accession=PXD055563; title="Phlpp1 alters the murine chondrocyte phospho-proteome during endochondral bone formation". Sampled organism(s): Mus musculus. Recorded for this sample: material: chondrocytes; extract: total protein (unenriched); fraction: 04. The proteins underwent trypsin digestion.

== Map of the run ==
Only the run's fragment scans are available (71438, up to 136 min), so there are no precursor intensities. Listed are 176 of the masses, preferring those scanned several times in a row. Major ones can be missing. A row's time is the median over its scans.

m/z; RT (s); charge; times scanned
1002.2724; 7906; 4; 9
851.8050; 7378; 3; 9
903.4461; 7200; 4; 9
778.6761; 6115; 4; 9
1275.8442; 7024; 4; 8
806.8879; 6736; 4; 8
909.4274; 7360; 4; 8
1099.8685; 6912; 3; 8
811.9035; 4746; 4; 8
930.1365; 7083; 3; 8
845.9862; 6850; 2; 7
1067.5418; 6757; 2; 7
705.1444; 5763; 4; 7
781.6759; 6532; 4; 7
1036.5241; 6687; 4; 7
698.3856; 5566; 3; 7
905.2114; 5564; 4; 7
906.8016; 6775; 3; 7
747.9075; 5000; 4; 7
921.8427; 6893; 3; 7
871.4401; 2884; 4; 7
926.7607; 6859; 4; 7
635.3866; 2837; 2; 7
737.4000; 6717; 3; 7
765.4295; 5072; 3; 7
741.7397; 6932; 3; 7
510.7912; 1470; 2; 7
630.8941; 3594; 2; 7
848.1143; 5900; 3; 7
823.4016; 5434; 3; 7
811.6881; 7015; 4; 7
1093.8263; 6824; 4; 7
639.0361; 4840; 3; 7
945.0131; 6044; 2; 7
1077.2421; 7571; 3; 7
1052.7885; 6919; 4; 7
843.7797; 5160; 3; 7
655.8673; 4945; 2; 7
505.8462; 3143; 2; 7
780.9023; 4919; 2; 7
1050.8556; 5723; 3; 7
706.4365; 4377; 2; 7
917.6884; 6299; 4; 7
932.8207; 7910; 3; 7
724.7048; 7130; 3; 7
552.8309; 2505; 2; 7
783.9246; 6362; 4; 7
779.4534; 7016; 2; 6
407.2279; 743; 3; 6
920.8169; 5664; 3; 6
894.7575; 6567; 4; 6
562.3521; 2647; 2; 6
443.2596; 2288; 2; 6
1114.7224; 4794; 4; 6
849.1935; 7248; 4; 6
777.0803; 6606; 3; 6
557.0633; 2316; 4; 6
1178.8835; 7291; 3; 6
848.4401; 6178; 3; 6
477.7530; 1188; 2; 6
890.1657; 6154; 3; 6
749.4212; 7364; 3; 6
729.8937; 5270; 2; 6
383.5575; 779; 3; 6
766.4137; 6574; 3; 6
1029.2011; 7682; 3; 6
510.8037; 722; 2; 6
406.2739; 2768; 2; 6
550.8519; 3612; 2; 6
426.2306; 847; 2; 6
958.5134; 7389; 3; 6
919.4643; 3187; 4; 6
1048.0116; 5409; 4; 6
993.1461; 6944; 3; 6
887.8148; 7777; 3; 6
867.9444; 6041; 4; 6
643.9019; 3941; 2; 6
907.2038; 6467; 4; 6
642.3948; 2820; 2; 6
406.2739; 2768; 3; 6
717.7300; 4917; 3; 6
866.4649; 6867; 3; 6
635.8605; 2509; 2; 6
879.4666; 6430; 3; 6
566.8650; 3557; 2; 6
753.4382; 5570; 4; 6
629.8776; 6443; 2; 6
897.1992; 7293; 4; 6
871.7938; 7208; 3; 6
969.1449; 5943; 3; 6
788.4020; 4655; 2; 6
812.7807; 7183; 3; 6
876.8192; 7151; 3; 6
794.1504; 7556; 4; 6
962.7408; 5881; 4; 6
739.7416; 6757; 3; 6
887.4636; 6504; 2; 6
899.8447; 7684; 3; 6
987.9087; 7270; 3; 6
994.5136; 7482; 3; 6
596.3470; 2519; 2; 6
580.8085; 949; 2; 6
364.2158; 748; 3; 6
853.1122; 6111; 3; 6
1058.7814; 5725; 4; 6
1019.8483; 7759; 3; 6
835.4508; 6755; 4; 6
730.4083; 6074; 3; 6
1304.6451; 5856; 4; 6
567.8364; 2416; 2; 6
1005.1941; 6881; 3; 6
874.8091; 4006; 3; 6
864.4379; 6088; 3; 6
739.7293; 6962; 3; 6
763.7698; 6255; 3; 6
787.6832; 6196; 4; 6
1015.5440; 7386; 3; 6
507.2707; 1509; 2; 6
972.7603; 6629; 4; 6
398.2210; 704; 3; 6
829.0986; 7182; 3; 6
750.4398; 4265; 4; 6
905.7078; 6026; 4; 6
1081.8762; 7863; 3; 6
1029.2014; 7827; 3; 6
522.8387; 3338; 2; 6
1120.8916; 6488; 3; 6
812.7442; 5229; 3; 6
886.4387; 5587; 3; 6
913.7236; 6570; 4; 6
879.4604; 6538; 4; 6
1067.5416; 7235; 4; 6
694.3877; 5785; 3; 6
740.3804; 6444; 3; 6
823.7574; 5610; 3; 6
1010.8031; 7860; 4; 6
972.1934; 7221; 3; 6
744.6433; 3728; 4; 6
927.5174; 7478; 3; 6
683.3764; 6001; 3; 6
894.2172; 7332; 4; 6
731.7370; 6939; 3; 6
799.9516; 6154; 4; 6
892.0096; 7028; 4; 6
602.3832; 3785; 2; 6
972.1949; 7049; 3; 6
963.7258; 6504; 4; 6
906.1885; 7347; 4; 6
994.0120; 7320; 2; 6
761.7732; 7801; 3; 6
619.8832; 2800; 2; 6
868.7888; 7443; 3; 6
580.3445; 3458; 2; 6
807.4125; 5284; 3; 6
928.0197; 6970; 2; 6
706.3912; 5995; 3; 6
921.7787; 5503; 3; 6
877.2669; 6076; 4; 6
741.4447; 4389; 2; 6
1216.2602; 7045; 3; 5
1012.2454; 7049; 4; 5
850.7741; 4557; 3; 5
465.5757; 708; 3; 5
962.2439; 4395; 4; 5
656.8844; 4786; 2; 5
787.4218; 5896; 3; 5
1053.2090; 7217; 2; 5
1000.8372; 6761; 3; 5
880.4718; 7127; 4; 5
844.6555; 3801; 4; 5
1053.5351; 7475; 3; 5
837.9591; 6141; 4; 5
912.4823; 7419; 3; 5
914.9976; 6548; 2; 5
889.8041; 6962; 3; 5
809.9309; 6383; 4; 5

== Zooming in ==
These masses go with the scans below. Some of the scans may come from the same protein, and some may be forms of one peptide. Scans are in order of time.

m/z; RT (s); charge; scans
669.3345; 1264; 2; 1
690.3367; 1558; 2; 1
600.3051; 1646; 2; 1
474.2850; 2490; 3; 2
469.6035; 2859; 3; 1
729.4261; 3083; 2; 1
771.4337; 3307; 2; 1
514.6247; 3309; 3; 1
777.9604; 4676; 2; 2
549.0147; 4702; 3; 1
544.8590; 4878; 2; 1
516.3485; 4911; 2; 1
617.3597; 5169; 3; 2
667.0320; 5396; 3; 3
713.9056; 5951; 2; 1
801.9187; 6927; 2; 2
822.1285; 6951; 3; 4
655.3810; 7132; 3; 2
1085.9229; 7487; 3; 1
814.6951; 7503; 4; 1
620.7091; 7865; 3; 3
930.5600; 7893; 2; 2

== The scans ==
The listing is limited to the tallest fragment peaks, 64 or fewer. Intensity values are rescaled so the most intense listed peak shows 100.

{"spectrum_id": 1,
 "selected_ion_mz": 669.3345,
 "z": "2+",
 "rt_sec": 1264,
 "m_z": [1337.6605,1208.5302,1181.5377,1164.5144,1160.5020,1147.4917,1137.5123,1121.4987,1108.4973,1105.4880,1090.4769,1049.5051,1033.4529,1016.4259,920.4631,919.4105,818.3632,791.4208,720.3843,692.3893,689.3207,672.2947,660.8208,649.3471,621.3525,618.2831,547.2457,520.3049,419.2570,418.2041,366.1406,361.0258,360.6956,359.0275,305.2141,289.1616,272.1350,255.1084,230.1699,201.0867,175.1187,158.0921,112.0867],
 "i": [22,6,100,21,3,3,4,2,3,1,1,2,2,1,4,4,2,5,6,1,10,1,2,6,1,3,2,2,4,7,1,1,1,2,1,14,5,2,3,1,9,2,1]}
Peptide matches:
1. [TMTpro]-NTEAAEENR, 99%
Peak assignments:
precursor: 1337.6605
y2: 289.1616
y6: 689.3207
y1: 175.1187
y3: 418.2041
b3: 649.3471
b4: 720.3843
y2-NH3: 272.1350
b5: 791.4208
b6: 920.4631
b1: 419.2570
y8: 919.4105
y5: 618.2831
y1-NH3: 158.0921
y7: 818.3632
b2: 520.3049
b7: 1049.5051
y4: 547.2457
precursor-NH3++: 660.8208
intact tag: 305.2141
Imm-R-NH3: 112.0867
a3: 621.3525
y6-NH3: 672.2947
a4: 692.3893

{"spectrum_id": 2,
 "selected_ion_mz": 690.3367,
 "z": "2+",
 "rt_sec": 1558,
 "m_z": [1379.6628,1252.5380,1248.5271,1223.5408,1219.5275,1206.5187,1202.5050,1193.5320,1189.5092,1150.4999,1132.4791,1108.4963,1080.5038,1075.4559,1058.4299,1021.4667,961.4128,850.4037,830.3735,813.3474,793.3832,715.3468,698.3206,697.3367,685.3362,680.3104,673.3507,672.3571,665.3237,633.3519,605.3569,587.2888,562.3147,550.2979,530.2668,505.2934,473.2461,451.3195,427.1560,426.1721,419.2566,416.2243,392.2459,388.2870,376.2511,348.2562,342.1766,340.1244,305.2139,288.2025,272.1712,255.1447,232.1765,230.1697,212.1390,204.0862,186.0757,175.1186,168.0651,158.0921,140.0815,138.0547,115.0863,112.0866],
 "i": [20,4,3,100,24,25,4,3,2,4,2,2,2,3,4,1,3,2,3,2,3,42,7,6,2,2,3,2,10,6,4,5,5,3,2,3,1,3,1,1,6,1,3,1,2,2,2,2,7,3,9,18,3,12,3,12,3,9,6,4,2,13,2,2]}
Peptide matches:
1. [TMTpro]-NMDQGGGGSPR, 99%
Peak assignments:
y8: 715.3468
precursor: 1379.6628
y2-NH3: 255.1447
b3: 665.3237
y1: 175.1186
y2: 272.1712
intact tag: 305.2139
y8-NH3: 698.3206
b1: 419.2566
y8-H2O: 697.3367
y7: 587.2888
y1-NH3: 158.0921
y10: 961.4128
y9: 830.3735
b2: 550.2979
b4: 793.3832
b9: 1108.4963
y9-NH3: 813.3474
y3-NH3: 342.1766
y6: 530.2668
b5: 850.4037
a9: 1080.5038
Imm-R-NH3: 112.0866
y5: 473.2461
b8: 1021.4667
y4: 416.2243

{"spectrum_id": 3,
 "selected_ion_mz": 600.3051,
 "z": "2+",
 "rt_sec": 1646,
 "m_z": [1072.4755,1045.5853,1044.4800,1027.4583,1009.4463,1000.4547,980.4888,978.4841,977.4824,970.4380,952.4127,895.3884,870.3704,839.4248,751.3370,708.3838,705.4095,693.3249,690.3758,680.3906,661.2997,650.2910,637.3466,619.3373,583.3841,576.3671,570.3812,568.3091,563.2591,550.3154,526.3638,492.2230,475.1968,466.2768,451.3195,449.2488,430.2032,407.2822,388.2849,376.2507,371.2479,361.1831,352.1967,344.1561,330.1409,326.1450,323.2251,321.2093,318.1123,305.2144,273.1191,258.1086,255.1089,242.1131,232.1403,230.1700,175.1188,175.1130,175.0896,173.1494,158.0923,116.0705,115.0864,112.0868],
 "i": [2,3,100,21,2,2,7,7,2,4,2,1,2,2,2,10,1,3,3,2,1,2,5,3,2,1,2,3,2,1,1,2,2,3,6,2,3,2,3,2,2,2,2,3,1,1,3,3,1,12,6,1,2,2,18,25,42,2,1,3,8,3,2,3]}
Peptide matches:
1. [TMTpro]-GSTSAMADR, 99%
Peak assignments:
y1: 175.1188
intact tag: 305.2144
b5: 708.3838
y1-NH3: 158.0923
y2-NH3: 273.1191
b4: 637.3466
b4-H2O: 619.3373
Imm-R-NH3: 112.0868
y3-NH3: 344.1561
b5-H2O: 690.3758
y4: 492.2230
a5: 680.3906
y5: 563.2591
y4-NH3: 475.1968
y3: 361.1831
y6: 650.2910
y7: 751.3370
b6: 839.4248
internal-MAD: 318.1123
b3: 550.3154

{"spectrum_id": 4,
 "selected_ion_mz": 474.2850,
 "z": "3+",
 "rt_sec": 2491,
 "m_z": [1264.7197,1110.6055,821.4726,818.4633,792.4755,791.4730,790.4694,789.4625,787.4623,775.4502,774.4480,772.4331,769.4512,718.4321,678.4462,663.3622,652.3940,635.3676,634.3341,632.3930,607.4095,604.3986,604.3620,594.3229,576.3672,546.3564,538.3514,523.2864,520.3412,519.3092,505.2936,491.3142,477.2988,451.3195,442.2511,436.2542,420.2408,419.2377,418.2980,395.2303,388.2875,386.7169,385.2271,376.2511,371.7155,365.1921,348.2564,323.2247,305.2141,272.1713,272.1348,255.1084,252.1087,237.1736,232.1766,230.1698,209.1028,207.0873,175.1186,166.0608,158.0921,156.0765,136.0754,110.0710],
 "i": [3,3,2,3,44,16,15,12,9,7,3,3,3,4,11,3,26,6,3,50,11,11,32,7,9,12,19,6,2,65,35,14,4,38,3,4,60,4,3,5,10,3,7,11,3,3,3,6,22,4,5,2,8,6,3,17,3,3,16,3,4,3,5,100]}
Peptide matches:
1. [TMTpro]-DVIHNSK[TMTpro], 99%
Peak assignments:
Imm-H: 110.0710
b2: 519.3092
b1: 420.2408
b3: 632.3930
y1: 451.3195
y3: 652.3940
intact tag: 305.2141
y2: 538.3514
a2: 491.3142
a3: 604.3986
internal-HN: 252.1087
b4++: 385.2271
y3-NH3: 635.3676
y4++: 395.2303
y4-NH3++: 386.7169
internal-IHN: 365.1921
b4: 769.4512
y4-NH3: 772.4331
b5++: 442.2511
y2-H2O: 520.3412

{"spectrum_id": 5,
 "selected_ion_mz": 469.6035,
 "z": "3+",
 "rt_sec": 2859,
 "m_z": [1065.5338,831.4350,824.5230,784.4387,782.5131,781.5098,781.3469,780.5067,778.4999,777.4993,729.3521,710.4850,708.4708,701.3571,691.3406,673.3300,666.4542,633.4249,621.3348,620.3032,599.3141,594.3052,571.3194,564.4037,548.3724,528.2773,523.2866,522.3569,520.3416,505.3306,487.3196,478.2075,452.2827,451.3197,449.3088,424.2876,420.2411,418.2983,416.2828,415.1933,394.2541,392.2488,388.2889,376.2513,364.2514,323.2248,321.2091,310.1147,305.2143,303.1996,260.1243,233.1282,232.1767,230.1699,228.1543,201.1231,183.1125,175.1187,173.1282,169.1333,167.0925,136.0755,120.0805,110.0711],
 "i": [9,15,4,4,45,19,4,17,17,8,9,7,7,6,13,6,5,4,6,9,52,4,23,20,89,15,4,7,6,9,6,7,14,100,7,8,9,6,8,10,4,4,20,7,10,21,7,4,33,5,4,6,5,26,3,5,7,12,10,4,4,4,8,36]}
Peptide matches:
1. REELAPYPK[TMTpro], 99%
Peak assignments:
y1: 451.3197
y2: 548.3724
b5: 599.3141
intact tag: 305.2143
a5: 571.3194
b4: 528.2773
b3: 415.1933
Imm-Y: 136.0755

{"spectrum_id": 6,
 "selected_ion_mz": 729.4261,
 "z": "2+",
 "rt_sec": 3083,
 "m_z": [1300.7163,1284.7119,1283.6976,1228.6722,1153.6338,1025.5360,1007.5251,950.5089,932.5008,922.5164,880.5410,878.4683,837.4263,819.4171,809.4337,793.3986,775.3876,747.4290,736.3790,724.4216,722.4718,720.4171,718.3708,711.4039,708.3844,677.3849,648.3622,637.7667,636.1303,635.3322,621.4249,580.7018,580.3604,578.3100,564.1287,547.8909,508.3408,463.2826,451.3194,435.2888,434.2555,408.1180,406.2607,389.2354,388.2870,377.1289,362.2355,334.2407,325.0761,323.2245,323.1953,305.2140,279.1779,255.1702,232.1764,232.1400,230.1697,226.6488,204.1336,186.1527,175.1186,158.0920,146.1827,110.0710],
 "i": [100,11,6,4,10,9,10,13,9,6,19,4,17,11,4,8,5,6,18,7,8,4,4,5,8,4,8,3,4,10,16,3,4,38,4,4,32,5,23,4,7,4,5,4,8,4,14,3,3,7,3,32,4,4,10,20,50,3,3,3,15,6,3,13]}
Peptide matches:
1. [TMTpro]-GTDGTTLGK[TMTpro], 99%
Peak assignments:
b3: 578.3100
y2: 508.3408
intact tag: 305.2140
y1: 451.3194
y6: 880.5410
b5: 736.3790
b6: 837.4263
y3: 621.4249
b1: 362.2355
b7: 950.5089
b6-H2O: 819.4171
b4: 635.3322
b8: 1007.5251
b7-H2O: 932.5008
y4: 722.4718
a5: 708.3844
a7: 922.5164
b2: 463.2826
b5-H2O: 718.3708
a6: 809.4337
precursor-H2O++: 720.4171
a2: 435.2888
a1: 334.2407

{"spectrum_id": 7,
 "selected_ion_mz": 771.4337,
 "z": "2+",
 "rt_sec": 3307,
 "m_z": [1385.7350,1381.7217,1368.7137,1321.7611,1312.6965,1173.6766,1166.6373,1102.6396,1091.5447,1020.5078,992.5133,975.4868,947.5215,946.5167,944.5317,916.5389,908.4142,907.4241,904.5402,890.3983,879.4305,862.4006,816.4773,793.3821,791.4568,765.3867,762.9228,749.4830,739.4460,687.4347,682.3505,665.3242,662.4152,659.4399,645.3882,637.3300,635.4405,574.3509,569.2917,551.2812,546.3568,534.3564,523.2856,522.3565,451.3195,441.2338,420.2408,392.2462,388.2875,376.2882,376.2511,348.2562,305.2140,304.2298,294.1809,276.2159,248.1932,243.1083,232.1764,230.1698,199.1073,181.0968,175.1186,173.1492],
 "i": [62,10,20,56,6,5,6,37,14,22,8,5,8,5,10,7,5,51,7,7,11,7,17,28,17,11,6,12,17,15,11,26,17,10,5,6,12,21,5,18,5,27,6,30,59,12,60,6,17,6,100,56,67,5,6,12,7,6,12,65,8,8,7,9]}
Peptide matches:
1. [TMTpro]-DMNQNLAK[TMTpro], 99%
Peak assignments:
intact tag: 305.2140
b1: 420.2408
y1: 451.3195
b5: 907.4241
y2: 522.3565
b4: 793.3821
b3: 665.3242
b6: 1020.5078
b2: 551.2812
b7: 1091.5447
y3: 635.4405
y4: 749.4830
a5: 879.4305
a4: 765.3867
a6: 992.5133
b5-NH3: 890.3983
a1: 392.2462
a3: 637.3300
precursor-NH3++: 762.9228
a2: 523.2856
Probable co-eluting peptide: [TMTpro]-APTIEQM[Oxidation]K[TMTpro] (2+), giving b3 574.3509, b4 687.4347, b5 816.4773, b6 944.5317, y7 1166.6373

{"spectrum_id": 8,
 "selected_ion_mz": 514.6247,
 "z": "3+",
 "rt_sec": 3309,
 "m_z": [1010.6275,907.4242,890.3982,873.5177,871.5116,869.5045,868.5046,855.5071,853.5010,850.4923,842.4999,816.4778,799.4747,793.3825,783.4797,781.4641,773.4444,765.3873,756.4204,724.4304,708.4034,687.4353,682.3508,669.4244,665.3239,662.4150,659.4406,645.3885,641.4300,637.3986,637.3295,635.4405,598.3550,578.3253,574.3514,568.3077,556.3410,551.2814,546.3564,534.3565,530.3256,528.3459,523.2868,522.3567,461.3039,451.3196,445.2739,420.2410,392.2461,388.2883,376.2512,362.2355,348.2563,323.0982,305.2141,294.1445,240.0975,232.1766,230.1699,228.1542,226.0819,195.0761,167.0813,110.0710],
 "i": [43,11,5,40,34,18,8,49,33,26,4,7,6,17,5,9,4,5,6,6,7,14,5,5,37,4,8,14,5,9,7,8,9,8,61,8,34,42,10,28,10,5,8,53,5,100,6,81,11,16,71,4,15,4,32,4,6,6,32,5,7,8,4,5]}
Same neutral mass as scan 7, in a different charge state and at about the same time. The peaks in common include that scan's b1, b2, b3, b4, b5, y1, y2 and y3.
Peptide matches:
1. [TMTpro]-DMNQNLAK[TMTpro], 99%
Peak assignments:
y1: 451.3196
b1: 420.2410
y2: 522.3567
b2: 551.2814
b3: 665.3239
intact tag: 305.2141
b4: 793.3825
a1: 392.2461
b5: 907.4242
a2: 523.2868
y3: 635.4405
a3: 637.3295
a4: 765.3873
b5-NH3: 890.3982

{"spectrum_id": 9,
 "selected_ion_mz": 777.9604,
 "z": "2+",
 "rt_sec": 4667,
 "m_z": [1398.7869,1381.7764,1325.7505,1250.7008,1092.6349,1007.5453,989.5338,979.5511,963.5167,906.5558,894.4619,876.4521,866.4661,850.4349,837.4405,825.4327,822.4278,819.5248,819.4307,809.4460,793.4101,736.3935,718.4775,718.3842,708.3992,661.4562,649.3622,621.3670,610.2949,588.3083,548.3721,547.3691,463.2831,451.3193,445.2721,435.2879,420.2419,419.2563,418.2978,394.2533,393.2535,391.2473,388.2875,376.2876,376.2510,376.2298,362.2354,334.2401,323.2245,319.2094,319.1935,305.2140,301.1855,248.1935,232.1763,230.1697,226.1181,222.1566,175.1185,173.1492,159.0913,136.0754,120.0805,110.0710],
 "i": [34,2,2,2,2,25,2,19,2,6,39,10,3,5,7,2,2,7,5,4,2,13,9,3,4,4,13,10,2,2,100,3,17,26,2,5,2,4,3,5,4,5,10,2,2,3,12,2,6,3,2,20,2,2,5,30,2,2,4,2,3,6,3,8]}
Peptide matches:
1. [TMTpro]-GTWSTGLPK[TMTpro], 99%
Peak assignments:
y2: 548.3721
b6: 894.4619
y1: 451.3193
b7: 1007.5453
intact tag: 305.2140
a7: 979.5511
b2: 463.2831
b4: 736.3935
b3: 649.3622
b1: 362.2354
a3: 621.3670
b6-H2O: 876.4521
y4: 718.4775
b5: 837.4405
y5: 819.5248
y6: 906.5558
a2: 435.2879
b5-H2O: 819.4307
a4: 708.3992
y3: 661.4562
a5: 809.4460
Imm-W: 159.0913
b4-H2O: 718.3842
a6: 866.4661
y7: 1092.6349
b7-H2O: 989.5338
b2-H2O: 445.2721
a1: 334.2401

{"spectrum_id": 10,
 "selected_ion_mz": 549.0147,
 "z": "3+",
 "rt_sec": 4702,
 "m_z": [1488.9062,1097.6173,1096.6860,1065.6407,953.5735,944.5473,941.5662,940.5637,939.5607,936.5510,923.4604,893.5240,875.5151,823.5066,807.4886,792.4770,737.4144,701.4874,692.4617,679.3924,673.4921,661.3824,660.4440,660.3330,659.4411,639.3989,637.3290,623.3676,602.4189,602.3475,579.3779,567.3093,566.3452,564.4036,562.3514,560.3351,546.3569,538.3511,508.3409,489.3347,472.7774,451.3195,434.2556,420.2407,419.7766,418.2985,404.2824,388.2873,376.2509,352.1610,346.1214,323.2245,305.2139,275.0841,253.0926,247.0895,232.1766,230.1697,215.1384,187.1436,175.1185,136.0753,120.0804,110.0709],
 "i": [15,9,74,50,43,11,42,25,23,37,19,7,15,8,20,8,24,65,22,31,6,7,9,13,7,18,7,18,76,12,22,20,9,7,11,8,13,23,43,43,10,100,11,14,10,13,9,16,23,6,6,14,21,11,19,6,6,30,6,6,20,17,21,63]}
Peptide matches:
1. [TMTpro]-ALLVHDLQK[TMTpro], 99%
Peak assignments:
y1: 451.3195
b3: 602.4189
b4: 701.4874
Imm-H: 110.0709
b6: 953.5735
b2: 489.3347
b1: 376.2509
y3: 692.4617
y2: 579.3779
intact tag: 305.2139
y4: 807.4886
y2-NH3: 562.3514
y5: 944.5473
b5++: 419.7766
y5++: 472.7774
internal-VHD: 352.1610
a4: 673.4921

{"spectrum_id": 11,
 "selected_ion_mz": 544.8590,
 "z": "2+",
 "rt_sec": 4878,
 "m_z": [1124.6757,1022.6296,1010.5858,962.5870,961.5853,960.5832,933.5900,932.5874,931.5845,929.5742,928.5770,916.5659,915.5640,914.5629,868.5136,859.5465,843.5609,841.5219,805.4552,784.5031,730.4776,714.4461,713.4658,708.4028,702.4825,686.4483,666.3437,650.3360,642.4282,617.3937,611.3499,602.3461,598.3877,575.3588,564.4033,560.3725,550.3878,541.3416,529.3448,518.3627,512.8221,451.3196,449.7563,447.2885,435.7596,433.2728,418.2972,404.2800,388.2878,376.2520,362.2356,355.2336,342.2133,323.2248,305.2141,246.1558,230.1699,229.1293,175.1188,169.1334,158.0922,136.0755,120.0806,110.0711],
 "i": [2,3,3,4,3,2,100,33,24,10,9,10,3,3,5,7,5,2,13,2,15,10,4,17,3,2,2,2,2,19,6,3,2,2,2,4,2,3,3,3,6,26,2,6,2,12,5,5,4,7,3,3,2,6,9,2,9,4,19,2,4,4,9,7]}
Peptide matches:
1. [TMTpro]-AALGILAR, 99%
Peak assignments:
b4: 617.3937
y1: 175.1188
b5: 730.4776
intact tag: 305.2141
b1: 376.2520
b2: 447.2885
b6: 843.5609
y7: 713.4658
y2-NH3: 229.1293
y1-NH3: 158.0922
b3: 560.3725
y5: 529.3448
a5: 702.4825
y3-NH3: 342.2133
y2: 246.1558
y6: 642.4282

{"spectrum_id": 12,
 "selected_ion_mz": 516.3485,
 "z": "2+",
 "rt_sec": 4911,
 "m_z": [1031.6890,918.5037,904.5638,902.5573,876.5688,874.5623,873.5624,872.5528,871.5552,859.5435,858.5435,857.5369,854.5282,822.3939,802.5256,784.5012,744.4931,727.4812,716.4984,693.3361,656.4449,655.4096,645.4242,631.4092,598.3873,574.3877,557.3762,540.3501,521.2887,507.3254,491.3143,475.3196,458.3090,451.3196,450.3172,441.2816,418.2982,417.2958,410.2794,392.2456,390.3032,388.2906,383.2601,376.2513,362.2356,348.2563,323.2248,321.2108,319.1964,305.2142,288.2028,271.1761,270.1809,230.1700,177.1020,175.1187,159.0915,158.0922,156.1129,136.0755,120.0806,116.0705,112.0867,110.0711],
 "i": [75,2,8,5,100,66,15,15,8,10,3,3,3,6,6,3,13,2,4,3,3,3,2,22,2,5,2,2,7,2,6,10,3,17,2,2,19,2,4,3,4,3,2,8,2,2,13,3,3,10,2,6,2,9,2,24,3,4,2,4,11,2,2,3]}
Peptide matches:
1. [TMTpro]-AVVGLLR, 99%
Peak assignments:
precursor: 1031.6890
y1: 175.1187
b4: 631.4092
b5: 744.4931
b2: 475.3196
intact tag: 305.2142
b1: 376.2513
y2-NH3: 271.1761
b3: 574.3877
a5: 716.4984
y1-NH3: 158.0922
y6: 656.4449
y4: 458.3090
y5-NH3: 540.3501
y5: 557.3762
y2: 288.2028
y4-NH3: 441.2816
Imm-R-NH3: 112.0867
a1: 348.2563

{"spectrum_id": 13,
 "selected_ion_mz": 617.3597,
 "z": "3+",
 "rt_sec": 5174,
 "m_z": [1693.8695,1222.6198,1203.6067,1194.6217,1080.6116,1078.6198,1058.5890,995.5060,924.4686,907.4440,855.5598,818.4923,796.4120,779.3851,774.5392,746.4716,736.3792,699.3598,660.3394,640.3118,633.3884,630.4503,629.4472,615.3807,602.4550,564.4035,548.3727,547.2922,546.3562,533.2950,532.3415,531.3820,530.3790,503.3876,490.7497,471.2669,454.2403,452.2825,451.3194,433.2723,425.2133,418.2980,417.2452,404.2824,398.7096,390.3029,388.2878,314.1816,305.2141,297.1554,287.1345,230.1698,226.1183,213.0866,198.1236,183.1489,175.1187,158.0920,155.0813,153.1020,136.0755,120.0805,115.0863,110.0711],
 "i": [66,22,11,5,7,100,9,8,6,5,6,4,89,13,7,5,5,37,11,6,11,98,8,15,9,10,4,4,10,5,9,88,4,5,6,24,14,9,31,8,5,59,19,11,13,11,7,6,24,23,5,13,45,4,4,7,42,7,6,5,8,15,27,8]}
Peptide matches:
1. [TMTpro]-LLVPQAQPPMPAQR, 99%
Peak assignments:
b3: 630.4503
y7: 796.4120
b2: 531.3820
b1: 418.2980
internal-PQ: 226.1183
y1: 175.1187
y6: 699.3598
y4: 471.2669
intact tag: 305.2141
internal-PQA: 297.1554
y4-NH3: 454.2403
y7-NH3: 779.3851
y7++: 398.7096
a1: 390.3029
a3: 602.4550
y9: 995.5060
y1-NH3: 158.0920
y8: 924.4686
b5: 855.5598
internal-PQAQ: 425.2133
a2: 503.3876
y8-NH3: 907.4440
internal-PQ-CO: 198.1236

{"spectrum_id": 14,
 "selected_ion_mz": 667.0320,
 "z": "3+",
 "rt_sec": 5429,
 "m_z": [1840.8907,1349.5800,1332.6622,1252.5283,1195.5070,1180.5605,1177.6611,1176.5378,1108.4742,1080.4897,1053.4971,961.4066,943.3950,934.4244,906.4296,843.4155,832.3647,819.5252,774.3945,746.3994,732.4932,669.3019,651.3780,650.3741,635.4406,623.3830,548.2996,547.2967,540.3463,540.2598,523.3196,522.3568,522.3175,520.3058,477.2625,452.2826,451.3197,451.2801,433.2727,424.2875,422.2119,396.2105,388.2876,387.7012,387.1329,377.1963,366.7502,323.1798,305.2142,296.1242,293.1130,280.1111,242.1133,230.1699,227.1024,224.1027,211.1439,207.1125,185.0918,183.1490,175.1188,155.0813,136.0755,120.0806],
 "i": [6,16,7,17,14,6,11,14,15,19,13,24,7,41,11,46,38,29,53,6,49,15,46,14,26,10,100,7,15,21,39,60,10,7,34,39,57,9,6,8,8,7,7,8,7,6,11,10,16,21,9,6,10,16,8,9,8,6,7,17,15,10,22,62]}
Peptide matches:
1. [TMTpro]-GDAPEC[Carbamidomethyl]FVSPLAK[TMTpro], 99%
Peak assignments:
b3: 548.2996
Imm-F: 120.0806
y2: 522.3568
y1: 451.3197
b5: 774.3945
y4: 732.4932
b6: 934.4244
b2: 477.2625
y5: 819.5252
y3: 635.4406
internal-PL-CO: 183.1490
intact tag: 305.2142
a6: 906.4296
y4++: 366.7502
internal-PE: 227.1024
internal-PL: 211.1439
internal-PEC[Carbamidomethyl]: 387.1329
a3: 520.3058
internal-SP: 185.0918
a5: 746.3994
b8: 1180.5605
Probable co-eluting peptide: [TMTpro]-FAQPGSFEYEYAMR (3+), giving y1 175.1188, y3 377.1963, b2 523.3196, y4 540.2598, b3 651.3780, y5 669.3019, y6 832.3647, y7 961.4066, y8 1108.4742, y9 1195.5070, y10 1252.5283, y11 1349.5800

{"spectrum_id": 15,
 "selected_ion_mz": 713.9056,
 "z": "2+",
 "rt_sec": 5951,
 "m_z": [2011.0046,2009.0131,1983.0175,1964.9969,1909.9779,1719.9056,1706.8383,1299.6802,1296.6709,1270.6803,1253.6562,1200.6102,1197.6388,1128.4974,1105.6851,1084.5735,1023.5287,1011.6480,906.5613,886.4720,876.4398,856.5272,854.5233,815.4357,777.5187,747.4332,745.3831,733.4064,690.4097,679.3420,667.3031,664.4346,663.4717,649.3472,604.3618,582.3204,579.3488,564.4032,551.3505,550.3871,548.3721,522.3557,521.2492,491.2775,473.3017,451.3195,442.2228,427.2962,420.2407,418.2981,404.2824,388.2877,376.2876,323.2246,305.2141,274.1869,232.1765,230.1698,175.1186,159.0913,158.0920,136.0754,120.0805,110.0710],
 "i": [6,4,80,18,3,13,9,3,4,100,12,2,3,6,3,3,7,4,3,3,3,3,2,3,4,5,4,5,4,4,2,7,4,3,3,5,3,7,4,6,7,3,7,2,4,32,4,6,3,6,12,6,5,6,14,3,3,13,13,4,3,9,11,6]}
Peptide matches:
1. [TMTpro]-VFLLEC[Carbamidomethyl]SVR, 90%
Peak assignments:
intact tag: 305.2141
y1: 175.1186
b1: 404.2824
Imm-F: 120.0805
y4: 521.2492
b3: 664.4346
y8: 1023.5287
a1: 376.2876
b4: 777.5187
b2: 551.3505
y2: 274.1869
b5: 906.5613
y1-NH3: 158.0920

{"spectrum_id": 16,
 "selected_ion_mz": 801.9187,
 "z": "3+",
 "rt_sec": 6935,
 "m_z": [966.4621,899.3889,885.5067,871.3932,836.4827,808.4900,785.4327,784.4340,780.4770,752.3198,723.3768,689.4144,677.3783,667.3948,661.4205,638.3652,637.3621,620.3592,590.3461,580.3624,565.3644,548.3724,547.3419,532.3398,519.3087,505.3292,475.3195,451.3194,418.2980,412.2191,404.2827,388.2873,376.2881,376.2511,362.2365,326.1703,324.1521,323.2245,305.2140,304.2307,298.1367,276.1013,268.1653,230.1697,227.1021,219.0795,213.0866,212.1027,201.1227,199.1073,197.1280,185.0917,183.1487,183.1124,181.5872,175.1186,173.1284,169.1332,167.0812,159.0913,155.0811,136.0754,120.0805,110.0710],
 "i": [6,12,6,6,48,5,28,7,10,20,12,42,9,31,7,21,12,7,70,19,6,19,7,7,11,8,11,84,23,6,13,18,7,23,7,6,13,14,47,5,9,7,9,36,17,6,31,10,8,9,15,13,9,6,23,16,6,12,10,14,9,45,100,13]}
Peptide matches: unknown

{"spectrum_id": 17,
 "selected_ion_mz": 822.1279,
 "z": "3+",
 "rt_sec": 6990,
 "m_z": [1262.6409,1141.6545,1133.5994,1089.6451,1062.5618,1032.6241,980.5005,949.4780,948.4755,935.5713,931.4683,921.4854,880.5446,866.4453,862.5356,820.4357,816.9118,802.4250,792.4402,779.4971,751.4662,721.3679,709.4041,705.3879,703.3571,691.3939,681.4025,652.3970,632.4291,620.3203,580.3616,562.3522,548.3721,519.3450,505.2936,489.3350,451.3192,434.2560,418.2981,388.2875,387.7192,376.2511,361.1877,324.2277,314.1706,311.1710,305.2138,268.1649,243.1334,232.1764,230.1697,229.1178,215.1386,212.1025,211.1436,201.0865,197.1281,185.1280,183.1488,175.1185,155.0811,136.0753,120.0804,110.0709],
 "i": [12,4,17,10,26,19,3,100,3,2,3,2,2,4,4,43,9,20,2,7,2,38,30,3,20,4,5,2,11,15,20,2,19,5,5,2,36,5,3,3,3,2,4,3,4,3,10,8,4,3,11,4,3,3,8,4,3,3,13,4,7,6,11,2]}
Peptide matches:
1. [TMTpro]-EADTVELAELGPLLEEK[TMTpro], 99%
Peak assignments:
b6: 949.4780
b5: 820.4357
b4: 721.3679
y1: 451.3192
y3: 709.4041
b7: 1062.5618
b4-H2O: 703.3571
b5-H2O: 802.4250
y2: 580.3616
y6: 1032.6241
b8: 1133.5994
b3: 620.3203
internal-PL-CO: 183.1488
b9: 1262.6409
y7: 1089.6451
intact tag: 305.2138
internal-LGP: 268.1649
internal-PL: 211.1436
internal-GP: 155.0811
b1: 434.2560
b2: 505.2936
internal-AE: 201.0865
internal-VE: 229.1178
internal-EL: 243.1334
y3-H2O: 691.3939
internal-ELA: 314.1706
b6-H2O: 931.4683
internal-EL-CO: 215.1386
internal-LA: 185.1280
internal-PLL: 324.2277
y5: 935.5713
a6: 921.4854
y2-H2O: 562.3522
a5: 792.4402

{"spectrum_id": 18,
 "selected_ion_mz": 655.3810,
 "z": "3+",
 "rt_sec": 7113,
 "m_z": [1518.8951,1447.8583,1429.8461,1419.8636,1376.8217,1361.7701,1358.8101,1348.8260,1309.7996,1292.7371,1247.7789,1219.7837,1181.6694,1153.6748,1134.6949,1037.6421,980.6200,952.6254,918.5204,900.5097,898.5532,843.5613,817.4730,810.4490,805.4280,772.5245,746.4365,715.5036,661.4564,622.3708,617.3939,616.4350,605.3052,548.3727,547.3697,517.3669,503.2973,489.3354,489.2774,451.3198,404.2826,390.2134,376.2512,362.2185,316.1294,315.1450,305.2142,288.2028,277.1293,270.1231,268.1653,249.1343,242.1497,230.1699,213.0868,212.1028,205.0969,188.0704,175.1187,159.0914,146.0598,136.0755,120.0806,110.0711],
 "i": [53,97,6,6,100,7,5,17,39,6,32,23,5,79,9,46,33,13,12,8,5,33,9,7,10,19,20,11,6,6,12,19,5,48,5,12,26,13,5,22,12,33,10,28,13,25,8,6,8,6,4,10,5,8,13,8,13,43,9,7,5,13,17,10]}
Peptide matches:
1. [TMTpro]-VLVVGAHGPLEAALQW, 99%
Peak assignments:
b11: 1376.8217
b12: 1447.8583
b13: 1518.8951
b8: 1037.6421
b6: 843.5613
b7: 980.6200
b10: 1247.7789
y2-H2O: 315.1450
a10: 1219.7837
b5: 772.5245
b3: 616.4350
a11: 1348.8260
y2-NH3: 316.1294
y1: 205.0969
a7: 952.6254
b2: 517.3669
b1: 404.2826
b4: 715.5036
Imm-H: 110.0711
b9: 1134.6949
intact tag: 305.2142
Imm-W: 159.0914
b12-H2O: 1429.8461
a12: 1419.8636
internal-LQ: 242.1497
b11-H2O: 1358.8101
internal-GPL: 268.1653

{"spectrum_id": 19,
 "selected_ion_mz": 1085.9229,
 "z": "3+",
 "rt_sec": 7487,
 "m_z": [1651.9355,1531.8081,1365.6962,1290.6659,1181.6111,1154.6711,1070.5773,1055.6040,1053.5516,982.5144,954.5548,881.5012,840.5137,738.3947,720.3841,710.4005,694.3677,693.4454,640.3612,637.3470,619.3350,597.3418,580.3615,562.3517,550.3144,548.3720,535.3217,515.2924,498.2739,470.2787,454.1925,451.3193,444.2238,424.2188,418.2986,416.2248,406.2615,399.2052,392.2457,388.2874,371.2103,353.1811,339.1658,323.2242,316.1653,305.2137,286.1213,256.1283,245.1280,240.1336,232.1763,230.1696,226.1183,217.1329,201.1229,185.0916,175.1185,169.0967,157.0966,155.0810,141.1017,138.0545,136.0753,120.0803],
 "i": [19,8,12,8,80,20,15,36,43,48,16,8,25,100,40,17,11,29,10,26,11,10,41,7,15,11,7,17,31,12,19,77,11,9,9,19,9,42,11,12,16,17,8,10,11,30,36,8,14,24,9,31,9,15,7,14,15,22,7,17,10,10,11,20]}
Peptide matches:
1. [TMTpro]-SGTSTPFAQPSPAAPGMLVVTNFLEK[TMTpro], 99%
Peak assignments:
b5: 738.3947
b9: 1181.6111
y1: 451.3193
b7: 982.5144
b8: 1053.5516
internal-PGML: 399.2052
y2: 580.3615
b5-H2O: 720.3841
y6: 1055.6040
internal-PGM: 286.1213
internal-PGMLV: 498.2739
intact tag: 305.2137
y3: 693.4454
b4: 637.3470
y4: 840.5137
internal-PAA: 240.1336
internal-PA: 169.0967
y7: 1154.6711
Imm-F: 120.0803
y12: 1651.9355
internal-PG: 155.0810
internal-PSPA: 353.1811
a5: 710.4005
y5: 954.5548
b3: 550.3144
internal-PF-CO: 217.1329
internal-PF: 245.1280
internal-PS: 185.0916
b11: 1365.6962
internal-PFA: 316.1653
internal-PFAQ: 444.2238
b1: 392.2457
b4-H2O: 619.3350
internal-PGMLVV: 597.3418
internal-PA-CO: 141.1017
internal-PSPAA: 424.2188
internal-QP: 226.1183
internal-SPA: 256.1283
internal-PS-CO: 157.0966
internal-VT: 201.1229
y2-H2O: 562.3517

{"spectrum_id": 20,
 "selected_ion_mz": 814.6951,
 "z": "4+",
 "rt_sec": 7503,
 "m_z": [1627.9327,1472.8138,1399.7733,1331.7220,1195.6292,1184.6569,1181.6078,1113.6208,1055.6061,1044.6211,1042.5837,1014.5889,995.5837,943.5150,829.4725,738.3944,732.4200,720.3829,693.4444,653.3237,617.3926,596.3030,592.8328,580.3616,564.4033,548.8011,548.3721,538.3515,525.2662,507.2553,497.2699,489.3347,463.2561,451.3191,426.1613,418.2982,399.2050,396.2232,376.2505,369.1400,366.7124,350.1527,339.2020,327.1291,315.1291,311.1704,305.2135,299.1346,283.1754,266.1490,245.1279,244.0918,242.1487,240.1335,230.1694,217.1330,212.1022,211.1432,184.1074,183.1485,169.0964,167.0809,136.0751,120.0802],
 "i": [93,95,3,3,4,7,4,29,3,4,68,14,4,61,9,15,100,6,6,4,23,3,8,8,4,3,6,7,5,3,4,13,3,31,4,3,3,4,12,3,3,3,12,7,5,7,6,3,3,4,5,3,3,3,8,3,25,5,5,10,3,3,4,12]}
Same neutral mass as scan 19, in a different charge state and at about the same time. Shared peaks include that scan's b5, b9, y1, y2, y3 and y6.
Peptide matches:
1. [TMTpro]-SGTSTPFAQPSPAAPGMLVVTNFLEK[TMTpro], 60%
Peak assignments:
y1: 451.3191
b5: 738.3944
Imm-F: 120.0802
y2: 580.3616
intact tag: 305.2135
y3: 693.4444
b5-H2O: 720.3829
b9: 1181.6078
y6: 1055.6061

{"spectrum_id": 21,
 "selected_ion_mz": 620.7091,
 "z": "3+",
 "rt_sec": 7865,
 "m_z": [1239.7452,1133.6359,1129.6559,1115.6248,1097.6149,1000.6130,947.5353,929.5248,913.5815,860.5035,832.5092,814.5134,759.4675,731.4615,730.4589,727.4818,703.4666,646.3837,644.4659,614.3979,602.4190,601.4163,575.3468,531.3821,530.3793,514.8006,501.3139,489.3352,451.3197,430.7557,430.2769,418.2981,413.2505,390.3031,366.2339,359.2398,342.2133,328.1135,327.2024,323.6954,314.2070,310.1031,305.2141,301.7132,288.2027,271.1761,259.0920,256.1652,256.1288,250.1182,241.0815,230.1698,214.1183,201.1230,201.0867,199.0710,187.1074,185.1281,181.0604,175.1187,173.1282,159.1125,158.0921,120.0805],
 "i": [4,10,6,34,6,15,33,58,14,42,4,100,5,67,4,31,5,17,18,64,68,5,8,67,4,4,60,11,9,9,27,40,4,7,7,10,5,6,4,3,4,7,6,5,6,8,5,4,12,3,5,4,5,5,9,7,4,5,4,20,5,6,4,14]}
Peptide matches:
1. [TMTpro]-LIAEESVSLLAAALR, 99%
Peak assignments:
y8: 814.5134
b3: 602.4190
b2: 531.3821
b4: 731.4615
y6: 614.3979
y5: 501.3139
b6-H2O: 929.5248
b5: 860.5035
b1: 418.2981
b8-H2O: 1115.6248
b6: 947.5353
y7: 727.4818
y4: 430.2769
y1: 175.1187
y10: 1000.6130
y9: 913.5815
b8: 1133.6359
y3: 359.2398
internal-AE: 201.0867
y2-NH3: 271.1761
a1: 390.3031
internal-SV-CO: 159.1125
y2: 288.2027
intact tag: 305.2141
y11: 1129.6559
internal-EE: 259.0920
internal-SL: 201.1230
y3-NH3: 342.2133
internal-SL-CO: 173.1282
internal-AAA: 214.1183
internal-EE-H2O: 241.0815
a4: 703.4666
internal-IA: 185.1281
internal-LAAA: 327.2024
internal-LAA: 256.1652
internal-SV: 187.1074
internal-SLL: 314.2070
y1-NH3: 158.0921
a5: 832.5092
y4-NH3: 413.2505

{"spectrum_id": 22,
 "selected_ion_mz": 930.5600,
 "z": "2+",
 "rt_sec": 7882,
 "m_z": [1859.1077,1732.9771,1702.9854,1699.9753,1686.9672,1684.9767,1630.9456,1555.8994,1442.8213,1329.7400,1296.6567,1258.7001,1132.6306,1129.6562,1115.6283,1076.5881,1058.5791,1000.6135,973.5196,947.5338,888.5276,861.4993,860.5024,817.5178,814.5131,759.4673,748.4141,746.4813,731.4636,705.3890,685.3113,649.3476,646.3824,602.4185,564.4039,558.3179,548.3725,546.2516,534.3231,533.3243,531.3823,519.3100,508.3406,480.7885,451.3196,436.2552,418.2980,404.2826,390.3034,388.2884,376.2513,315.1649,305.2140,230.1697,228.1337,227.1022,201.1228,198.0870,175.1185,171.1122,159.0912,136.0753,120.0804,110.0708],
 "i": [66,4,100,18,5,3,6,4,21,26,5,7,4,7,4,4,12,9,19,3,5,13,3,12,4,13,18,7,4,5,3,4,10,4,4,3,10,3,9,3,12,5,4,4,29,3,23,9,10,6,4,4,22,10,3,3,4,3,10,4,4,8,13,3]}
The same neutral mass as scan 21, in a different charge state and at about the same time. The peaks in common include that scan's b3, b4, b5, b6, y1, y8, y10 and y11.
Peptide matches:
1. [TMTpro]-LIAEESVSLLAAALR, 99%
Peak assignments:
y13: 1329.7400
b1: 418.2980
intact tag: 305.2140
y14: 1442.8213
b2: 531.3823
y1: 175.1185
a1: 390.3034
y10: 1000.6135
y11: 1129.6562
y12: 1258.7001
b3: 602.4185
b4: 731.4636
b8-H2O: 1115.6283
y8: 814.5131
b5: 860.5024
b6: 947.5338

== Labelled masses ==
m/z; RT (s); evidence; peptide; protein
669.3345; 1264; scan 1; [TMTpro]-NTEAAEENR; Diaph2
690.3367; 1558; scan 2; [TMTpro]-NMDQGGGGSPR; Usp24
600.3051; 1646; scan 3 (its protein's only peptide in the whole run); [TMTpro]-GSTSAMADR; Ctsz (rests on one peptide)
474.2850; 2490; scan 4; [TMTpro]-DVIHNSK[TMTpro]; Mthfd1l
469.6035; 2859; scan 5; REELAPYPK[TMTpro]; Pqbp1
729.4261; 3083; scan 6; [TMTpro]-GTDGTTLGK[TMTpro]; Afg2a
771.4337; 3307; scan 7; [TMTpro]-DMNQNLAK[TMTpro]; Mthfd1l
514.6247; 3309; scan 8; [TMTpro]-DMNQNLAK[TMTpro]; Mthfd1l
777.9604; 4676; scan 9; [TMTpro]-GTWSTGLPK[TMTpro]; Pqbp1
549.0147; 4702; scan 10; [TMTpro]-ALLVHDLQK[TMTpro]; Gbf1
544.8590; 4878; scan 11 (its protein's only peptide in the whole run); [TMTpro]-AALGILAR; Kcnmb4os2 (rests on one peptide)
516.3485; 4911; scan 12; [TMTpro]-AVVGLLR; Gbf1
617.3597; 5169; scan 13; [TMTpro]-LLVPQAQPPMPAQR; Smarcd2
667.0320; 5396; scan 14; [TMTpro]-GDAPEC[Carbamidomethyl]FVSPLAK[TMTpro]; Mthfd1l
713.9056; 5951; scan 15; [TMTpro]-VFLLEC[Carbamidomethyl]SVR; Usp24
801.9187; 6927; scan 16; unknown; -
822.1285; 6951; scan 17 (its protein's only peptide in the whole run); [TMTpro]-EADTVELAELGPLLEEK[TMTpro]; Adipor1 (rests on one peptide)
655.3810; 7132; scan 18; [TMTpro]-VLVVGAHGPLEAALQW; Mthfd1l
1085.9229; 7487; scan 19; [TMTpro]-SGTSTPFAQPSPAAPGMLVVTNFLEK[TMTpro]; Afg2a
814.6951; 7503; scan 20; [TMTpro]-SGTSTPFAQPSPAAPGMLVVTNFLEK[TMTpro] (uncertain); Afg2a, if the peptide is right
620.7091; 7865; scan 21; [TMTpro]-LIAEESVSLLAAALR; Mthfd1l
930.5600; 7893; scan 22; [TMTpro]-LIAEESVSLLAAALR; Mthfd1l

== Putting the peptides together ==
- Scans 2 and 15: 2 peptides of Ubiquitin carboxyl-terminal hydrolase 24 (Usp24, B1AY13). These scans cover residues 1932-1942 and 2221-2229 of its 2617 residues.
- Scans 4, 7, 8, 14, 18, 21 and 22: 5 peptides of Monofunctional C1-tetrahydrofolate synthase, mitochondrial (Mthfd1l, Q3V3R1). These scans cover residues 76-82, 112-119, 192-204, 222-237 and 311-325 of its 977 residues.
- Scans 5 and 9: 2 peptides of Polyglutamine-binding protein 1 (Pqbp1, Q91VJ5). These scans cover residues 179-187 and 213-221 of its 263 residues.
- Scans 6 and 19: 2 peptides of ATPase family gene 2 protein homolog A (Afg2a, Q3UMC0). These scans cover residues 28-53 and 196-204 of its 893 residues. Scan 20 may belong here too.
- Scans 10 and 12: 2 peptides of Golgi-specific brefeldin A-resistance guanine nucleotide exchange factor 1 (Gbf1, Q6DFZ1). These scans cover residues 1199-1205 and 1573-1581 of its 1861 residues.